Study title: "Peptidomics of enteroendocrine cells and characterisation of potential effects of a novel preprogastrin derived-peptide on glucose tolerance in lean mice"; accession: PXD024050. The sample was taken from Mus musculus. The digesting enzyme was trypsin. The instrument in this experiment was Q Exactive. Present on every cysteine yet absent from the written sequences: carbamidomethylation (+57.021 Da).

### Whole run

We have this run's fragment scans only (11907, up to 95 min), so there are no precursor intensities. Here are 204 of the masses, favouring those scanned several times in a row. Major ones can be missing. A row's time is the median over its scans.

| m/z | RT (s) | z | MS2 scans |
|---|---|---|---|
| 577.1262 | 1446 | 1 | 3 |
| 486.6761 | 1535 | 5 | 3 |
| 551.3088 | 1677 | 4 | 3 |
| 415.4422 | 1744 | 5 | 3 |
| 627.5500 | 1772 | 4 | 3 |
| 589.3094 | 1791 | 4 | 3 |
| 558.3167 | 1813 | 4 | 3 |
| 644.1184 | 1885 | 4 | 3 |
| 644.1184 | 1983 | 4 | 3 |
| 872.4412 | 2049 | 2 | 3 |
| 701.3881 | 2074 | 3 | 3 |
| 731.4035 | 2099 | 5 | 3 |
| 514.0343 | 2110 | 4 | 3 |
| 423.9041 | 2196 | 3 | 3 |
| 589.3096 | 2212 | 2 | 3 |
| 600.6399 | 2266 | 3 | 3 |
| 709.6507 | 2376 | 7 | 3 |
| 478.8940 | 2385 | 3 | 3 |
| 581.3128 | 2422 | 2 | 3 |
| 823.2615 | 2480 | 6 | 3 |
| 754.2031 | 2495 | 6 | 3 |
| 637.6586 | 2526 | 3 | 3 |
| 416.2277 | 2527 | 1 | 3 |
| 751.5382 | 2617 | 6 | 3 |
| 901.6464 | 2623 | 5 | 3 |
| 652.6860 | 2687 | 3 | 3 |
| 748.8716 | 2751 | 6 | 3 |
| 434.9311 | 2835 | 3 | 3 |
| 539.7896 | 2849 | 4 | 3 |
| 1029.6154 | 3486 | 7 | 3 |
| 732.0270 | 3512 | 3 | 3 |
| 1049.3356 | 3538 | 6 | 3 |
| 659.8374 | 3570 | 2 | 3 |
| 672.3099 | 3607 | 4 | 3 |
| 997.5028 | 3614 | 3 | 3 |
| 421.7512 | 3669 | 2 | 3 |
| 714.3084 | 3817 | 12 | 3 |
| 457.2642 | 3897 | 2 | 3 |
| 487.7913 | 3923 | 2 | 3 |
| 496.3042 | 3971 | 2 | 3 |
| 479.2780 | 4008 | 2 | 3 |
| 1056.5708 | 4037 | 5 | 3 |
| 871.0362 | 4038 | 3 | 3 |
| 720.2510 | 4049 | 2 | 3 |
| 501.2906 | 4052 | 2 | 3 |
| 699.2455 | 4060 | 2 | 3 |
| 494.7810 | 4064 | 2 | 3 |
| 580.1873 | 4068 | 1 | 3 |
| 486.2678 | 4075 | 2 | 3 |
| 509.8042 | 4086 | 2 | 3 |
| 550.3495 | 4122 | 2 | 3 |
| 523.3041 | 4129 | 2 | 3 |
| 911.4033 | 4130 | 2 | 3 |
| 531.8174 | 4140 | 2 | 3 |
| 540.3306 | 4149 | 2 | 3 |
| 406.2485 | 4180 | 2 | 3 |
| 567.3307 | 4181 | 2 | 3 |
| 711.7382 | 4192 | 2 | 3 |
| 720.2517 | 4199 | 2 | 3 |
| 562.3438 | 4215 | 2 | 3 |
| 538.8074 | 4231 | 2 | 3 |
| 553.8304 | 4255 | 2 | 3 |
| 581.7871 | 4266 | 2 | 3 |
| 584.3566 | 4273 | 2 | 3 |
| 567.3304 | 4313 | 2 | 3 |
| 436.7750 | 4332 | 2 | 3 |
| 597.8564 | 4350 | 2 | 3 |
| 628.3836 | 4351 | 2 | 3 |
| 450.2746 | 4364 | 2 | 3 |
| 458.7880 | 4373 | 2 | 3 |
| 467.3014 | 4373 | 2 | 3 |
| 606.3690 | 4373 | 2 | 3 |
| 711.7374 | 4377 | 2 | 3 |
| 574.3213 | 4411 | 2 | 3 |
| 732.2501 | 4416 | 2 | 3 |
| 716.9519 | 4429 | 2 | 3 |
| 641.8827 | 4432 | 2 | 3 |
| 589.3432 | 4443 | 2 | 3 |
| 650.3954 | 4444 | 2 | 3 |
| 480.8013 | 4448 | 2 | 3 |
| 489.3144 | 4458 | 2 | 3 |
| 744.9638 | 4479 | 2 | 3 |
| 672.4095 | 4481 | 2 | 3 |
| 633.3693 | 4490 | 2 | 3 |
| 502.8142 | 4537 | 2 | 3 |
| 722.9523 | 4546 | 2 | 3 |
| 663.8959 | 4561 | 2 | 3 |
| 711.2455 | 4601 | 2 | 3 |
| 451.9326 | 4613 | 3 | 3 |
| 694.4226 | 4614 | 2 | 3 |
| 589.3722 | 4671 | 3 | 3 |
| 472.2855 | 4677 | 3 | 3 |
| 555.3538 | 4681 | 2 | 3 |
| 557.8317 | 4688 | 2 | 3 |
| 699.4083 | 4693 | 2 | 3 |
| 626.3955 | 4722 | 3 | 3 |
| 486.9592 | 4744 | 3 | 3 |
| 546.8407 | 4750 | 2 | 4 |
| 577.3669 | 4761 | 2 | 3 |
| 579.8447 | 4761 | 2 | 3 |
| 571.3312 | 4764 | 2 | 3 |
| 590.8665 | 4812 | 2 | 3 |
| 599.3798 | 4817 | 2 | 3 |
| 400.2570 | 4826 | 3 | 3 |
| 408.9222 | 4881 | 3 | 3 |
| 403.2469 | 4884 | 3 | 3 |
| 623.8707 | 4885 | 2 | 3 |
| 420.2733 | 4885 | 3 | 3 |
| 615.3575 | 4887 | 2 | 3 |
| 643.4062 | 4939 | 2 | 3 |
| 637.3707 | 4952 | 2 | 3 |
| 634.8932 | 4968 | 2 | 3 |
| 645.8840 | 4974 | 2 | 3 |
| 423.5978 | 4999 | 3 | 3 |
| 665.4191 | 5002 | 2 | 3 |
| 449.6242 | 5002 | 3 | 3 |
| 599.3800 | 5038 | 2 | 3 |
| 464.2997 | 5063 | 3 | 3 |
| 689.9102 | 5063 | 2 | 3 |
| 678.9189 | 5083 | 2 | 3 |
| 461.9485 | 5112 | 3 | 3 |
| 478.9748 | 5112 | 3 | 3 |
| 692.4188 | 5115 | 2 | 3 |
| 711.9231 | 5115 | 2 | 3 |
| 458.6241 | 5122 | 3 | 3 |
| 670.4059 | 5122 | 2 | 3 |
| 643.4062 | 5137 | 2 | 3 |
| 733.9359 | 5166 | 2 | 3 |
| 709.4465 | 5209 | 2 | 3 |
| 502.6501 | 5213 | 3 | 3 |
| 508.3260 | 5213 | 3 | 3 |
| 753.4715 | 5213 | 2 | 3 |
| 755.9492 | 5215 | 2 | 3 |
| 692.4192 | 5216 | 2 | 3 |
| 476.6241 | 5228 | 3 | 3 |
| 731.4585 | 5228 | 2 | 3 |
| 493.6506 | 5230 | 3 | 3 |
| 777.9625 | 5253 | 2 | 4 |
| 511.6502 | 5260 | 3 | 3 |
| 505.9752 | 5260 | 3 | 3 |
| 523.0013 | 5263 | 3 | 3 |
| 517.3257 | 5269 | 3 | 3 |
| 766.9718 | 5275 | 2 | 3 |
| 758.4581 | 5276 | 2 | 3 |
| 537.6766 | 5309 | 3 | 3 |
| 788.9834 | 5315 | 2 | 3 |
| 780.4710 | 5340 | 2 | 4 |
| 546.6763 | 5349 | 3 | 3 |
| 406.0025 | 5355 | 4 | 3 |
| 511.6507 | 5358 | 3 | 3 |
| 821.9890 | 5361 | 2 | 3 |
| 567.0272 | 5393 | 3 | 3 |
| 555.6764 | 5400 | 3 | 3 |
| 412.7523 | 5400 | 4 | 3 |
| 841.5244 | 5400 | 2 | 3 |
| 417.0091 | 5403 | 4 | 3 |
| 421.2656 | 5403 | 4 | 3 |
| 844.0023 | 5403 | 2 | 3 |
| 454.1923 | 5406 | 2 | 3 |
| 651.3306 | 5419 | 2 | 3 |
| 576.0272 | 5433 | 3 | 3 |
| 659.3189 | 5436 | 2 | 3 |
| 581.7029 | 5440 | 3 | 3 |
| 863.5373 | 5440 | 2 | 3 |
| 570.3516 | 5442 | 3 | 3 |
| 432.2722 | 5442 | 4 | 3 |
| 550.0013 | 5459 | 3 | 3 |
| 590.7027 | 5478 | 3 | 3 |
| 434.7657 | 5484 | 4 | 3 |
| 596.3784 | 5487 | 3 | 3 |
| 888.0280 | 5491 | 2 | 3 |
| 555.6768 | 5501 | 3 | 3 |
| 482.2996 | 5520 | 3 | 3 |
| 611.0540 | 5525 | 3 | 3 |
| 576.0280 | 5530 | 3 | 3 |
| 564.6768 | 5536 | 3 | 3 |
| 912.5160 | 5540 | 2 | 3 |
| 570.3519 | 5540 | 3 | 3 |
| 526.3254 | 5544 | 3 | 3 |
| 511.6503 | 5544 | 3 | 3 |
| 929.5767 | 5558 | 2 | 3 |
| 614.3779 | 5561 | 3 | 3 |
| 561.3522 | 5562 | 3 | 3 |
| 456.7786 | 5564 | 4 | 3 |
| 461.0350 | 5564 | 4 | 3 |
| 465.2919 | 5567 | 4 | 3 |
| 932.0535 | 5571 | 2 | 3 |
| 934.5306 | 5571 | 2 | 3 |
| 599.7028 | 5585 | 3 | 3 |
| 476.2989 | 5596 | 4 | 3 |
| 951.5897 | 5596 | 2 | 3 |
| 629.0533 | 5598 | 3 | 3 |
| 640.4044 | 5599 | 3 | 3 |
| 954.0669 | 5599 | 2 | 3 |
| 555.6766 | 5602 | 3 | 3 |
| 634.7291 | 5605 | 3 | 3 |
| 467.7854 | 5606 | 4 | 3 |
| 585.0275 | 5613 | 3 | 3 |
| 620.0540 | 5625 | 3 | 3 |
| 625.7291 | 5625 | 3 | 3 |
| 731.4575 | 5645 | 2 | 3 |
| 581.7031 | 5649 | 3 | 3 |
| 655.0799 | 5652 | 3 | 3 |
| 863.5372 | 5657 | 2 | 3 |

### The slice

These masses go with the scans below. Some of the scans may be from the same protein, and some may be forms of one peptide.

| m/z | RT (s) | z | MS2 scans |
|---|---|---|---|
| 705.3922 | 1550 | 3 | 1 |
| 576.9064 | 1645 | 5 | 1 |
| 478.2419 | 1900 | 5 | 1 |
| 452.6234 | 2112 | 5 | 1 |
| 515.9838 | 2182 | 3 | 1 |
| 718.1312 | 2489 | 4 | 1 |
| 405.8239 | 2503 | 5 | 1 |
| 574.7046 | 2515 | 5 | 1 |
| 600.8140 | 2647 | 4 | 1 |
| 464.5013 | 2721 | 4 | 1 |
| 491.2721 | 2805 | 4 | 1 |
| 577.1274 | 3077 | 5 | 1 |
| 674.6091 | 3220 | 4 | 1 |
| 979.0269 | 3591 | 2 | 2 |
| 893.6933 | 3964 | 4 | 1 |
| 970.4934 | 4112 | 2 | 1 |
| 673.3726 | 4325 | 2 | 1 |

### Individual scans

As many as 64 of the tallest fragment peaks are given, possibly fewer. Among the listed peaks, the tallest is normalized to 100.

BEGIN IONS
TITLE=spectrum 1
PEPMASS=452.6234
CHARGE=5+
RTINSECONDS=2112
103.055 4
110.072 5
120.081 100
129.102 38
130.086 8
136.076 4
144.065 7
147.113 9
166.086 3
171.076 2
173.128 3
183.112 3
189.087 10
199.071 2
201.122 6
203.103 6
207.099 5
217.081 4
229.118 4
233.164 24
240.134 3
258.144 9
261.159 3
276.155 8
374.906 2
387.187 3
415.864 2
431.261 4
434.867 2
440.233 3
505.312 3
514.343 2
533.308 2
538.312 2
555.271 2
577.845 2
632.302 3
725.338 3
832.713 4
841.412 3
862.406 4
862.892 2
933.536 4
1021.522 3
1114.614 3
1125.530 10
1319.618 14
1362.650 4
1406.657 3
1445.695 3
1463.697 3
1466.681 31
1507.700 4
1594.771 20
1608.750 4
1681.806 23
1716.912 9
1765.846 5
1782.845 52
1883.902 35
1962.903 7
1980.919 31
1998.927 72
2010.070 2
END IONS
Suggested sequence: FIDTTSKFGHGRFQTMEEK
Certainty: firm, 99%
Ions assigned: 110.072: imm(H), 120.081: imm(F), 129.102: y1-H2O, 130.086: y1-NH3, 147.113: y1, 171.076: int TS-H2O, 189.087: int TS, 199.071: int DT-H2O, 201.122: int ID-CO, 203.103: y3++, 217.081: int DT, 229.118: int ID, 233.164: a2, 258.144: y2-H2O, 261.159: b2, 276.155: y2, 387.187: y3-H2O, 725.338: y12-NH3++, 841.412: y14++, 1125.530: y9, 1319.618: y11, 1466.681: y12, 1594.771: y13, 1681.806: y14, 1782.845: y15, 1883.902: y16, 1980.919: y17-H2O, 1998.927: y17

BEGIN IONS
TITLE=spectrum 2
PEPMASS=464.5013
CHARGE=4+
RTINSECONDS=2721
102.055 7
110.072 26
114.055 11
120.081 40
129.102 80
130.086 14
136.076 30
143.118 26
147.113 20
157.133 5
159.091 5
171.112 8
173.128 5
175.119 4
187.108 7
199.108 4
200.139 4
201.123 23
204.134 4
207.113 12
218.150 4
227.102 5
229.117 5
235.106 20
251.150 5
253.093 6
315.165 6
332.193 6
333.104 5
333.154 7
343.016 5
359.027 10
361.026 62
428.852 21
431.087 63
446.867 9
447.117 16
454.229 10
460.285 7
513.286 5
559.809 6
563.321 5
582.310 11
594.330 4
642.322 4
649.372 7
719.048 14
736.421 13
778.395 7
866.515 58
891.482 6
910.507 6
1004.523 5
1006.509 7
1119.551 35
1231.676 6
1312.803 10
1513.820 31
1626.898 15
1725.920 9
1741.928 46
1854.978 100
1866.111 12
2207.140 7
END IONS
Suggested sequence: [+42.0106]-ADLHRQLQDYLKQGK
Certainty: firm, 99%
Ions assigned: 110.072: imm(H), 114.055: b1, 129.102: y1-H2O, 130.086: y1-NH3, 136.076: imm(Y), 147.113: y1, 187.108: y2-NH3, 204.134: y2, 315.165: y3-NH3, 332.193: y3, 460.285: y4, 736.421: y6, 1004.523: b8, 1119.551: b9, 1513.820: y12, 1626.898: y13, 1741.928: y14, 1854.978: precursor

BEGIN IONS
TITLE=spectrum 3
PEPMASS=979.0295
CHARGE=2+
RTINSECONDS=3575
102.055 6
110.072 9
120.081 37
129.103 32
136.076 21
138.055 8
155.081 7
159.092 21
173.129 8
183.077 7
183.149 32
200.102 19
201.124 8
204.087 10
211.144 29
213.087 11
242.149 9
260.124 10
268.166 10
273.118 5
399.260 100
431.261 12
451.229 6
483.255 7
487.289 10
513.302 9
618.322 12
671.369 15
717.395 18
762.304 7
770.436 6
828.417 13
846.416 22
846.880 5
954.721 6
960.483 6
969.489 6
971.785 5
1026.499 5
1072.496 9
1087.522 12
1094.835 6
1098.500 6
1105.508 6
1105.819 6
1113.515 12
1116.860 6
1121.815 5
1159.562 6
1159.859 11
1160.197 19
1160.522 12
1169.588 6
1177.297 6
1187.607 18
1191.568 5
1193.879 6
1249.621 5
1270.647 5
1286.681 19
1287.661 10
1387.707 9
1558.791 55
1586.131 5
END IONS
Suggested sequence: SISKAMVENGGLVTGNPLGI
Certainty: firm, 99%
Ions assigned: 102.055: imm(E), 173.129: a2, 201.124: b2, 268.166: int PLG, 273.118: int TGN, 399.260: y4, 487.289: b5, 513.302: y5, 618.322: b6, 671.369: y7, 717.395: b7, 770.436: y8, 828.417: b17++, 960.483: b9, 1169.588: b12-H2O, 1187.607: b12, 1286.681: b13, 1387.707: b14, 1558.791: b16

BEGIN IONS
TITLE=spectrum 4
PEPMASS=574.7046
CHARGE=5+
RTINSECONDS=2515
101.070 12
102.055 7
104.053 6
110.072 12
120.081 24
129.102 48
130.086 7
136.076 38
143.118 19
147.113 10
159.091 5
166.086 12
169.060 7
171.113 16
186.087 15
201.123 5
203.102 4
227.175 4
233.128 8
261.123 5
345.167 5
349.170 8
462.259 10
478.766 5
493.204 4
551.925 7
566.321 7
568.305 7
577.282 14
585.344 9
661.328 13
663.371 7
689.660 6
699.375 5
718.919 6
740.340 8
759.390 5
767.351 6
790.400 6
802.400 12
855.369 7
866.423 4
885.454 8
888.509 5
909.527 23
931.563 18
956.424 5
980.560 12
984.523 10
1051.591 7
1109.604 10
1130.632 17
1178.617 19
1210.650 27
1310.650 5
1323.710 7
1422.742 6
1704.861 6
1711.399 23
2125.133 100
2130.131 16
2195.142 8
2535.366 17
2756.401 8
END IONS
Suggested sequence: IGQGYLIKDGKLIKNNASTDYDLSDK
Certainty: good, 90%
Ions assigned: 101.070: imm(Q), 129.102: y1-H2O, 130.086: y1-NH3, 136.076: imm(Y), 143.118: a2, 147.113: y1, 166.086: y3-H2O++, 171.113: b2, 349.170: y3, 462.259: y4, 577.282: y5, 740.340: y6, 855.369: y7, 956.424: y8, 2130.131: b20, 2756.401: y25

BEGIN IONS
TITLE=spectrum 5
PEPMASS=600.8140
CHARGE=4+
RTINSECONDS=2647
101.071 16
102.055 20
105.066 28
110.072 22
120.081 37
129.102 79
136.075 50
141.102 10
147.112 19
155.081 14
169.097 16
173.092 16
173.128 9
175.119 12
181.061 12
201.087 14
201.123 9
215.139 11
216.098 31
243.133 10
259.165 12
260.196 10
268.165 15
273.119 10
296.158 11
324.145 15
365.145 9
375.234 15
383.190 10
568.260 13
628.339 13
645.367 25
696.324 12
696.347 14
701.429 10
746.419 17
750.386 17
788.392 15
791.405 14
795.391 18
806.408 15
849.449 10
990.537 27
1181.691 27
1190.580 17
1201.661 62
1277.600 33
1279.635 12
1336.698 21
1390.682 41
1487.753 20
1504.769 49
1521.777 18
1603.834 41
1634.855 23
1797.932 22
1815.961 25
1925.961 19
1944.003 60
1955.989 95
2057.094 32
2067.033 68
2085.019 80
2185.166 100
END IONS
Suggested sequence: SQGAIQGRPPYAASAEEVAKELK
Certainty: good, 90%
Ions assigned: 101.071: imm(Q), 102.055: imm(E), 129.102: y1-H2O, 136.075: imm(Y), 147.112: y1, 216.098: b2, 260.196: y2, 273.119: b3, 696.347: y13-NH3++, 1797.932: y17-H2O, 1815.961: y17, 1944.003: y18, 2057.094: y19, 2185.166: y21
Likely interfering peptide: HWPFQVVNDGDKPKVQVNYK/4 at m/z 600.31, with 324.145: b2, 696.324: b5, 795.391: b6, 1504.769: y13, 1603.834: y14

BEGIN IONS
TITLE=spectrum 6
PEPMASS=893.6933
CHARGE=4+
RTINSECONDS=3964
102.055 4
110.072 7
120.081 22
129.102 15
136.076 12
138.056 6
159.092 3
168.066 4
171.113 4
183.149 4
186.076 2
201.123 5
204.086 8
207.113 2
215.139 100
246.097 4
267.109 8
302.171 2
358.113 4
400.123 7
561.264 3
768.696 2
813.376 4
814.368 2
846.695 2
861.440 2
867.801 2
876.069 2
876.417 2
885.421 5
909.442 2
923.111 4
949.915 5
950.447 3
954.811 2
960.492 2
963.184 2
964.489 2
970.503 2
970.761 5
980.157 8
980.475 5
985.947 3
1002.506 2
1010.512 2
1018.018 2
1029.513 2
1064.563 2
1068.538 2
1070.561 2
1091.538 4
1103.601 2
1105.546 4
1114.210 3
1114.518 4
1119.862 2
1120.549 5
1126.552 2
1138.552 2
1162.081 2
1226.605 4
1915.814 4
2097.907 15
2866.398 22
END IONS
Suggested sequence: HEYQANGPEDLNRTCIAEKLGGSLIVAFEGSPV
Certainty: good, 90%
Ions assigned: 102.055: imm(E), 110.072: imm(H), 120.081: imm(F), 136.076: imm(Y), 171.113: int LG, 201.123: int SL, 215.139: y2, 267.109: b2, 302.171: y3, 813.376: b14++, 885.421: b24+++, 923.111: b25+++, 949.915: b16++, 1119.862: b31+++, 2866.398: b26

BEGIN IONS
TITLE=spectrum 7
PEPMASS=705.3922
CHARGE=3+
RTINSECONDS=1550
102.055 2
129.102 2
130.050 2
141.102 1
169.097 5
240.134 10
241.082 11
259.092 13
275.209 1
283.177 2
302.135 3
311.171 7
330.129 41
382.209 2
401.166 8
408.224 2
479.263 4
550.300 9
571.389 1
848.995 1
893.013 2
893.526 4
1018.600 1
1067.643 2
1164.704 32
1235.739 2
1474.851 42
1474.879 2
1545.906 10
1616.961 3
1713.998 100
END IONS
Suggested sequence: [+42.0106]-SEAAPAAPAAAPPAEKAPAKKK
Certainty: firm, 99%
Ions assigned: 102.055: a1, 129.102: y1-H2O, 130.050: b1, 141.102: int AP-CO, 169.097: int AP, 240.134: int AAP, 241.082: b2-H2O, 259.092: b2, 275.209: y2, 302.135: a3, 311.171: int AAPA, 330.129: b3, 401.166: b4, 408.224: int PAAPA, 479.263: int PAAPAA, 571.389: y5, 848.995: y18-NH3++, 893.013: y19++, 1067.643: y10, 1164.704: y11, 1235.739: y12, 1474.879: y15, 1545.906: y16, 1616.961: y17, 1713.998: y18

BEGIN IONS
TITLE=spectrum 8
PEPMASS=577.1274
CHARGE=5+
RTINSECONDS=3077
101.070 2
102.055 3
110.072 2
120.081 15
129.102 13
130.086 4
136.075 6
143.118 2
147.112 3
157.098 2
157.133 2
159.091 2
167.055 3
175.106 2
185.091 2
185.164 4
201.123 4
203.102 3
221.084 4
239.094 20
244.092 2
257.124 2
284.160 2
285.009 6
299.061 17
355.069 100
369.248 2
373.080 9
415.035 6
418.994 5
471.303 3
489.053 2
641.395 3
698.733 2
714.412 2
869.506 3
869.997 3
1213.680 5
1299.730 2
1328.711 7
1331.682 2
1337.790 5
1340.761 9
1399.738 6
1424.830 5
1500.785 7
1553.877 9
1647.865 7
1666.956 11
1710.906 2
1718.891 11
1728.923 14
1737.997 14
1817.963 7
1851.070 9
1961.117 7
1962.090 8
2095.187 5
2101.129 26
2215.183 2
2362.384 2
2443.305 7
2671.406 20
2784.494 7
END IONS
Suggested sequence: AGGKILTFDQLALESPKGRGTVLLSGPR
Certainty: good, 90%
Ions assigned: 101.070: a2, 102.055: imm(E), 120.081: imm(F), 641.395: b7, 698.733: y20+++, 869.506: y17++, 1337.790: y13, 1424.830: y14, 1553.877: y15, 1666.956: y16, 1737.997: y17, 1851.070: y18, 1961.117: y19-H2O, 1962.090: y19-NH3

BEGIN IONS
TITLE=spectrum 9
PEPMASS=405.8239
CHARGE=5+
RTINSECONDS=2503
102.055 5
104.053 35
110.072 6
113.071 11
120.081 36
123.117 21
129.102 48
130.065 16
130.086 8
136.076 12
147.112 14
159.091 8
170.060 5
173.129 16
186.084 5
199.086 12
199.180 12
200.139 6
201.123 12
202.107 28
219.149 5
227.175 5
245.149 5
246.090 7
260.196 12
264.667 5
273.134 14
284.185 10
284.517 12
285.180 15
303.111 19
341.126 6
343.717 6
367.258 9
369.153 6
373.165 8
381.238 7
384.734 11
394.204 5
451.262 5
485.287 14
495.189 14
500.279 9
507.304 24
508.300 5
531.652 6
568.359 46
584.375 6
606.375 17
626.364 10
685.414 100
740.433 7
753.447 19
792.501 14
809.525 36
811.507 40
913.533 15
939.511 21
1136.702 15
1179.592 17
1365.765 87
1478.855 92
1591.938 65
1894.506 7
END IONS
Suggested sequence: MNGMLLNDRKVFVGRFK
Certainty: firm, 99%
Ions assigned: 104.053: imm(M), 120.081: imm(F), 129.102: y1-H2O, 130.086: y1-NH3, 147.112: y1, 246.090: b2, 303.111: b3, 507.304: y4, 606.375: y5, 626.364: y10++, 1136.702: y9, 1365.765: y11, 1478.855: y12, 1591.938: y13

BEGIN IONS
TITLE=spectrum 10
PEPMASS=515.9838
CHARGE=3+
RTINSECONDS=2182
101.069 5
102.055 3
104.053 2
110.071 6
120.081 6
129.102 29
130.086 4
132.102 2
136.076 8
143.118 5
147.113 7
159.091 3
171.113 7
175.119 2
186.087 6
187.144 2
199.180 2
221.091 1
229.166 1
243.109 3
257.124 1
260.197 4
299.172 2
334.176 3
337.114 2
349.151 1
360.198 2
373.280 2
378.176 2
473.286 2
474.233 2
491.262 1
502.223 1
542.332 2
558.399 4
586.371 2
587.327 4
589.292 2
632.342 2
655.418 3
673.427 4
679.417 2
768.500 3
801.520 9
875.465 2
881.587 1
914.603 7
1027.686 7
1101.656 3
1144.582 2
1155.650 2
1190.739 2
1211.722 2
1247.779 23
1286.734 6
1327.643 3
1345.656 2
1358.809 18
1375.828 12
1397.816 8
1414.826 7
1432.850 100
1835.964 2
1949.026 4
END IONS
Against scan 4, the neutral mass is about 1323.56 Da lighter. Shared peaks include scan 4's b2 and y1. Shifted by that mass: scan 4's y25 to 1432.850 (y13 here).
Suggested sequence: IGQGYLIKDGKLIK
Certainty: firm, 99%
Ions assigned: 129.102: y1-H2O, 130.086: y1-NH3, 136.076: imm(Y), 143.118: a2, 147.113: y1, 171.113: b2, 186.087: int GQ, 187.144: y3++, 221.091: int GY, 243.109: int GQG, 260.197: y2, 299.172: b3, 334.176: int GYL, 349.151: int QGY, 373.280: y3, 502.223: b5-NH3, 558.399: y5, 587.327: b11++, 632.342: b6, 655.418: y6-H2O, 673.427: y6, 679.417: y12-H2O++, 801.520: y7, 914.603: y8, 1027.686: y9, 1155.650: b11-H2O, 1190.739: y10, 1247.779: y11, 1286.734: b12, 1358.809: y12-NH3, 1375.828: y12, 1414.826: y13-H2O, 1432.850: y13

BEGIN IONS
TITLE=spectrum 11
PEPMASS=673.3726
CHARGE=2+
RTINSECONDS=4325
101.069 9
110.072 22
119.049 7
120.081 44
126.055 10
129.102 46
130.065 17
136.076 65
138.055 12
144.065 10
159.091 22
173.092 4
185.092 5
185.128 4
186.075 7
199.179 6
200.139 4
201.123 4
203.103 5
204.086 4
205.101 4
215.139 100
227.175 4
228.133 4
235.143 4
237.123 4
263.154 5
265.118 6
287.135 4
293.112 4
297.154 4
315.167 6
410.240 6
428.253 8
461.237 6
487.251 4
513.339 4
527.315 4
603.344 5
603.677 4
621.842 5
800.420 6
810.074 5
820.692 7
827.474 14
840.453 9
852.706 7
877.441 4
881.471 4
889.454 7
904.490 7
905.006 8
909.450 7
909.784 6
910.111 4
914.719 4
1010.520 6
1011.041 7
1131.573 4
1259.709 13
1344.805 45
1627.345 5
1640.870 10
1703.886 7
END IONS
Suggested sequence: LGGSLIVAFEGSPV
Certainty: good, 90%
Ions assigned: 120.081: imm(F), 200.139: a3, 215.139: y2, 228.133: b3, 297.154: b4-H2O, 315.167: b4, 410.240: b5-H2O, 428.253: b5

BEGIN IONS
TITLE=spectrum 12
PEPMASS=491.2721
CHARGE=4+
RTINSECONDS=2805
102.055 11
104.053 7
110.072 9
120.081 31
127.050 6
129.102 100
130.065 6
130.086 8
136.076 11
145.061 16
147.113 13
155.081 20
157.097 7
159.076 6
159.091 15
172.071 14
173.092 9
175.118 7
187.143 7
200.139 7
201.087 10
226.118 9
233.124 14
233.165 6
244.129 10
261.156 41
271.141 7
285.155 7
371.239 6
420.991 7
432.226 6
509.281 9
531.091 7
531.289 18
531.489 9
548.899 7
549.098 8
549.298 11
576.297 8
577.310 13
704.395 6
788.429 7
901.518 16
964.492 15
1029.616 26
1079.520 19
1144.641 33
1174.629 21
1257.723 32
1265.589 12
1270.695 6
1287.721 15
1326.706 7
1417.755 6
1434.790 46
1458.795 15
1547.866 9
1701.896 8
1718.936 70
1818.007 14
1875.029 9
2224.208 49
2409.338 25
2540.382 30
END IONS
Suggested sequence: SGVGNIFIKNLDKSIDNK
Certainty: firm, 99%
Ions assigned: 120.081: imm(F), 127.050: b2-H2O, 129.102: y1-H2O, 130.086: y1-NH3, 145.061: b2, 147.113: y1, 226.118: b3-H2O, 244.129: b3, 261.156: y2, 271.141: int VGN, 285.155: int GNI, 432.226: int GNIF, 576.297: y5, 704.395: y6, 788.429: b8, 1174.629: y10, 1270.695: y11-NH3, 1287.721: y11, 1417.755: y12-NH3, 1434.790: y12, 1547.866: y13, 1701.896: b16, 1718.936: y15, 1818.007: y16, 1875.029: y17

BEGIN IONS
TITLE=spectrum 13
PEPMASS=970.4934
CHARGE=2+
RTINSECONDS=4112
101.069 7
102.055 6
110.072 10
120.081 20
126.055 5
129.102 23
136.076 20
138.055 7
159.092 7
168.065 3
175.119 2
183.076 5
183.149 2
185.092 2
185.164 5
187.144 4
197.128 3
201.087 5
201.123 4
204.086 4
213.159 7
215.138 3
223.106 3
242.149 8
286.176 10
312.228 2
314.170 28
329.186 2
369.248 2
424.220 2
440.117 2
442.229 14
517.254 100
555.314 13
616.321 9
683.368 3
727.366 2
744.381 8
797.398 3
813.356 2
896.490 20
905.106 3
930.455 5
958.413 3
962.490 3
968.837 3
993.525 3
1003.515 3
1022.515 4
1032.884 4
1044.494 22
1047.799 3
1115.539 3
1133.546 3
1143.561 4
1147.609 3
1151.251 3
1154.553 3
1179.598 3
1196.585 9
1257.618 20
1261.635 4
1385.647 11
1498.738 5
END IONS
Suggested sequence: [+42.0106]-SALQIQNVNWQVPMNR
Certainty: firm, 99%
Ions assigned: 101.069: imm(Q), 102.055: a1, 159.092: imm(W), 175.119: y1, 183.076: b2-H2O, 197.128: int VP, 201.087: b2, 242.149: int LQ, 286.176: a3, 314.170: b3, 424.220: b4-H2O, 442.229: b4, 517.254: y4, 555.314: b5, 616.321: y5, 683.368: b6, 727.366: y6-NH3, 744.381: y6, 896.490: b8, 930.455: y7, 1044.494: y8, 1143.561: y9, 1179.598: b10-NH3, 1196.585: b10, 1257.618: y10, 1385.647: y11, 1498.738: y12

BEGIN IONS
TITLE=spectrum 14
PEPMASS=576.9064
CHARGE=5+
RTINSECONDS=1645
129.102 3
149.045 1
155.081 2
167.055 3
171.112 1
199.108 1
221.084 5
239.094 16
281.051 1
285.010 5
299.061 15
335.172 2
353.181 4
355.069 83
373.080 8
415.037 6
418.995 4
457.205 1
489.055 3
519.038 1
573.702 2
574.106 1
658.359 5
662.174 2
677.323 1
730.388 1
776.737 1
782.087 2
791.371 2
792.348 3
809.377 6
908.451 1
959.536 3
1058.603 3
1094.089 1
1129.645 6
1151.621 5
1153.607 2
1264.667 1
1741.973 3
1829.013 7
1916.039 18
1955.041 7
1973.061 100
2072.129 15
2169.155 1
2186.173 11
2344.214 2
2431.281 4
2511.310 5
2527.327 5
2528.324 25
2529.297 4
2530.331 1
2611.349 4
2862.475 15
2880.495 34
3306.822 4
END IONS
Suggested sequence: PGPTPSGTNVGSSGRSPSKAVAARAAGSTVR
Certainty: good, 90%
Ions assigned: 155.081: b2, 171.112: int AV, 199.108: int PT, 335.172: b4-H2O, 353.181: b4, 457.205: int PSGTN, 658.359: y21+++, 677.323: b8-H2O, 782.087: y25+++, 791.371: b9-H2O, 792.348: b9-NH3, 809.377: b9, 908.451: b10, 959.536: y10, 1058.603: y11, 1129.645: y12, 1264.667: y27++, 1741.973: y18, 1829.013: y19, 1916.039: y20, 1955.041: y21-H2O, 1973.061: y21, 2072.129: y22, 2169.155: y23-NH3, 2186.173: y23, 2431.281: y26, 2511.310: y27-NH3, 2528.324: y27, 2611.349: y28-H2O, 2880.495: precursor

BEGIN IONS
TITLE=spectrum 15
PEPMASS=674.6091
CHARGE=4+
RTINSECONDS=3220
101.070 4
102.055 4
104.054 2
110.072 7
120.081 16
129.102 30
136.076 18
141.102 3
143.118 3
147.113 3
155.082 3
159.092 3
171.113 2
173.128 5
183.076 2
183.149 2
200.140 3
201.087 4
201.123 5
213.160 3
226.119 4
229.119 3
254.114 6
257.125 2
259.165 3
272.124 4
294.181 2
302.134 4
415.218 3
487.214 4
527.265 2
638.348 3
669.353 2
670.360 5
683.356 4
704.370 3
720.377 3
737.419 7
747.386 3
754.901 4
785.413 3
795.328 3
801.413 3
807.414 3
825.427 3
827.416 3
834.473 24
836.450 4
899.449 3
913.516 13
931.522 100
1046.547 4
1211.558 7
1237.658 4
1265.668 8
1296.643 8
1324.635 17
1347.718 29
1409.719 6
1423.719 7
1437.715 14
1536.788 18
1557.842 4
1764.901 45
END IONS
Suggested sequence: [+42.0106]-ASASGAMAKHEQILVLDPPSDLKFK
Certainty: firm, 99%
Ions assigned: 101.070: imm(Q), 102.055: imm(E), 104.054: imm(M), 110.072: imm(H), 120.081: imm(F), 129.102: y1-H2O, 147.113: y1, 183.076: b2-H2O, 200.140: int AK, 201.087: b2, 201.123: int LD-CO, 213.160: int LV, 229.119: int LD, 254.114: b3-H2O, 272.124: b3, 294.181: y2, 487.214: b6, 638.348: int PPSDLK, 670.360: precursor-NH3++++, 737.419: y6, 801.413: b23+++, 825.427: b16++, 834.473: y7, 913.516: y8-H2O, 931.522: y8, 1046.547: y9, 1211.558: b12, 1296.643: a13, 1324.635: b13, 1409.719: a14, 1437.715: b14, 1536.788: b15, 1764.901: b17

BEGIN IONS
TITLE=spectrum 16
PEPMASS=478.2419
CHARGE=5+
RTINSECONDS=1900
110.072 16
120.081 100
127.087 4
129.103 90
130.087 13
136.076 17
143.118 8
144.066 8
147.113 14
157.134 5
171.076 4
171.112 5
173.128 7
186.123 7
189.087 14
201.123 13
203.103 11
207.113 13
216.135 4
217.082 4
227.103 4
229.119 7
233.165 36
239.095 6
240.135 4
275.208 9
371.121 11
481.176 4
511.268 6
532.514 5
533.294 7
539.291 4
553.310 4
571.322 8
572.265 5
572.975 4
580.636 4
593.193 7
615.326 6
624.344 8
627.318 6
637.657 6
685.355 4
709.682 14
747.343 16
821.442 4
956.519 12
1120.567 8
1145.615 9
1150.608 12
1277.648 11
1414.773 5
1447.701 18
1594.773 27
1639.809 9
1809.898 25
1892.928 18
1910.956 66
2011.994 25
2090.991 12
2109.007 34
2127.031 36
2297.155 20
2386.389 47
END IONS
Relative to scan 1, the neutral mass is about 128.09 Da heavier. Shared peaks include scan 1's y1. Shifted by that mass: that scan's y11 to 1447.701 (y12 here), y12 to 1594.773 (y13 here), y14 to 1809.898 (y15 here), y15 to 1910.956 (y16 here), y16 to 2011.994 (y17 here).
Suggested sequence: FIDTTSKFGHGRFQTMEEKK
Certainty: firm, 99%
Ions assigned: 110.072: imm(H), 120.081: imm(F), 129.103: y1-H2O, 130.087: y1-NH3, 147.113: y1, 171.076: int TS-H2O, 189.087: int TS, 201.123: int ID-CO, 203.103: int TT, 216.135: int SK, 217.082: int DT, 229.119: int ID, 233.165: a2, 275.208: y2, 533.294: y4, 627.318: y10++, 637.657: y16+++, 709.682: y18+++, 1120.567: y19++, 1447.701: y12, 1594.773: y13, 1809.898: y15, 1910.956: y16, 2011.994: y17, 2109.007: y18-H2O, 2127.031: y18

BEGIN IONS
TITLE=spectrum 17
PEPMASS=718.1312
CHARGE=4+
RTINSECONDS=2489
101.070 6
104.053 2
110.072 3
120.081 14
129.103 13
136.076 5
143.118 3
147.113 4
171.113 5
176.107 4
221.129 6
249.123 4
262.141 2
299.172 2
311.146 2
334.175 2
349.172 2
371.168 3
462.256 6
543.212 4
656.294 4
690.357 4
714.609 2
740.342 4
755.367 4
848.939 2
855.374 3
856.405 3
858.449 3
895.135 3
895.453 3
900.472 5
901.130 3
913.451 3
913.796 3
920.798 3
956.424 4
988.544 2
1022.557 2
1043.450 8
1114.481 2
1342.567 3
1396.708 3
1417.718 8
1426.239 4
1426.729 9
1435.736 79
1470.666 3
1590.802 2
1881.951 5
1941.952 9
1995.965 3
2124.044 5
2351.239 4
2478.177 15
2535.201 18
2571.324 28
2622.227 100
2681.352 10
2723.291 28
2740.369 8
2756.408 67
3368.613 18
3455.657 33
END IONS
The same neutral mass as scan 4, in a different charge state and at about the same time. Shared peaks include scan 4's b2, y1, y3, y4, y6, y7, y8 and y25.
Suggested sequence: IGQGYLIKDGKLIKNNASTDYDLSDK
Certainty: firm, 99%
Ions assigned: 101.070: imm(Q), 129.103: y1-H2O, 136.076: imm(Y), 143.118: a2, 147.113: y1, 171.113: b2, 262.141: y2, 299.172: b3, 334.175: int GYL, 349.172: y3, 462.256: y4, 740.342: y6, 855.374: y7, 900.472: y24+++, 956.424: y8, 988.544: b9, 1043.450: y9, 1114.481: y10, 1342.567: y12, 1470.666: y13, 1881.951: y17, 2351.239: y21, 2571.324: y23, 2681.352: y24-H2O, 2756.408: y25

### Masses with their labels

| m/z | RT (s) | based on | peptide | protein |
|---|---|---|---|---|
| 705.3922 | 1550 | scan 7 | [+42.0106]-SEAAPAAPAAAPPAEKAPAKKK | H1-2 |
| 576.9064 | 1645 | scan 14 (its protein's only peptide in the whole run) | PGPTPSGTNVGSSGRSPSKAVAARAAGSTVR | Sec61b (rests on one peptide) |
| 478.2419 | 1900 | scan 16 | FIDTTSKFGHGRFQTMEEKK | Rpl3 |
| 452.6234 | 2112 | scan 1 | FIDTTSKFGHGRFQTMEEK | Rpl3 |
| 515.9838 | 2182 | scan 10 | IGQGYLIKDGKLIK | Rpl3 |
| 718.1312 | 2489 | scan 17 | IGQGYLIKDGKLIKNNASTDYDLSDK | Rpl3 |
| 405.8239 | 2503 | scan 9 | MNGMLLNDRKVFVGRFK | Pabpc1 |
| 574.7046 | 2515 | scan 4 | IGQGYLIKDGKLIKNNASTDYDLSDK | Rpl3 |
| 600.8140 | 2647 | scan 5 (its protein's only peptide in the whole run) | SQGAIQGRPPYAASAEEVAKELK | FAM120A (rests on one peptide) |
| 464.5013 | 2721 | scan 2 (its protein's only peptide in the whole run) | [+42.0106]-ADLHRQLQDYLKQGK | Sft2d3 (rests on one peptide) |
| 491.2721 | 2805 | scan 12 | SGVGNIFIKNLDKSIDNK | Pabpc1 |
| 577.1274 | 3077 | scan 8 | AGGKILTFDQLALESPKGRGTVLLSGPR | Rpl18 |
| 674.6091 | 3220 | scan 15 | [+42.0106]-ASASGAMAKHEQILVLDPPSDLKFK | Vapa |
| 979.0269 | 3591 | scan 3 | SISKAMVENGGLVTGNPLGI | Acadvl |
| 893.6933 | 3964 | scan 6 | HEYQANGPEDLNRTCIAEKLGGSLIVAFEGSPV | Dstn |
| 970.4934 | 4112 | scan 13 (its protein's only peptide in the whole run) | [+42.0106]-SALQIQNVNWQVPMNR | Tgm3 (rests on one peptide) |
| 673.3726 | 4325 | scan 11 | LGGSLIVAFEGSPV | Dstn |

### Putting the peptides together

- Scans 1, 4, 10, 16 and 17: 4 peptides of Large ribosomal subunit protein uL3 (Rpl3, P27659). These scans cover residues 287-312 and 367-386 of its 403 residues.
- Scans 6 and 11: 2 peptides of Destrin (Dstn, Q9R0P5). These scans cover residues 133-165 of its 165 residues.
- Scans 9 and 12: 2 peptides of Polyadenylate-binding protein 1 (Pabpc1, P29341). These scans cover residues 96-113 and 158-174 of its 636 residues.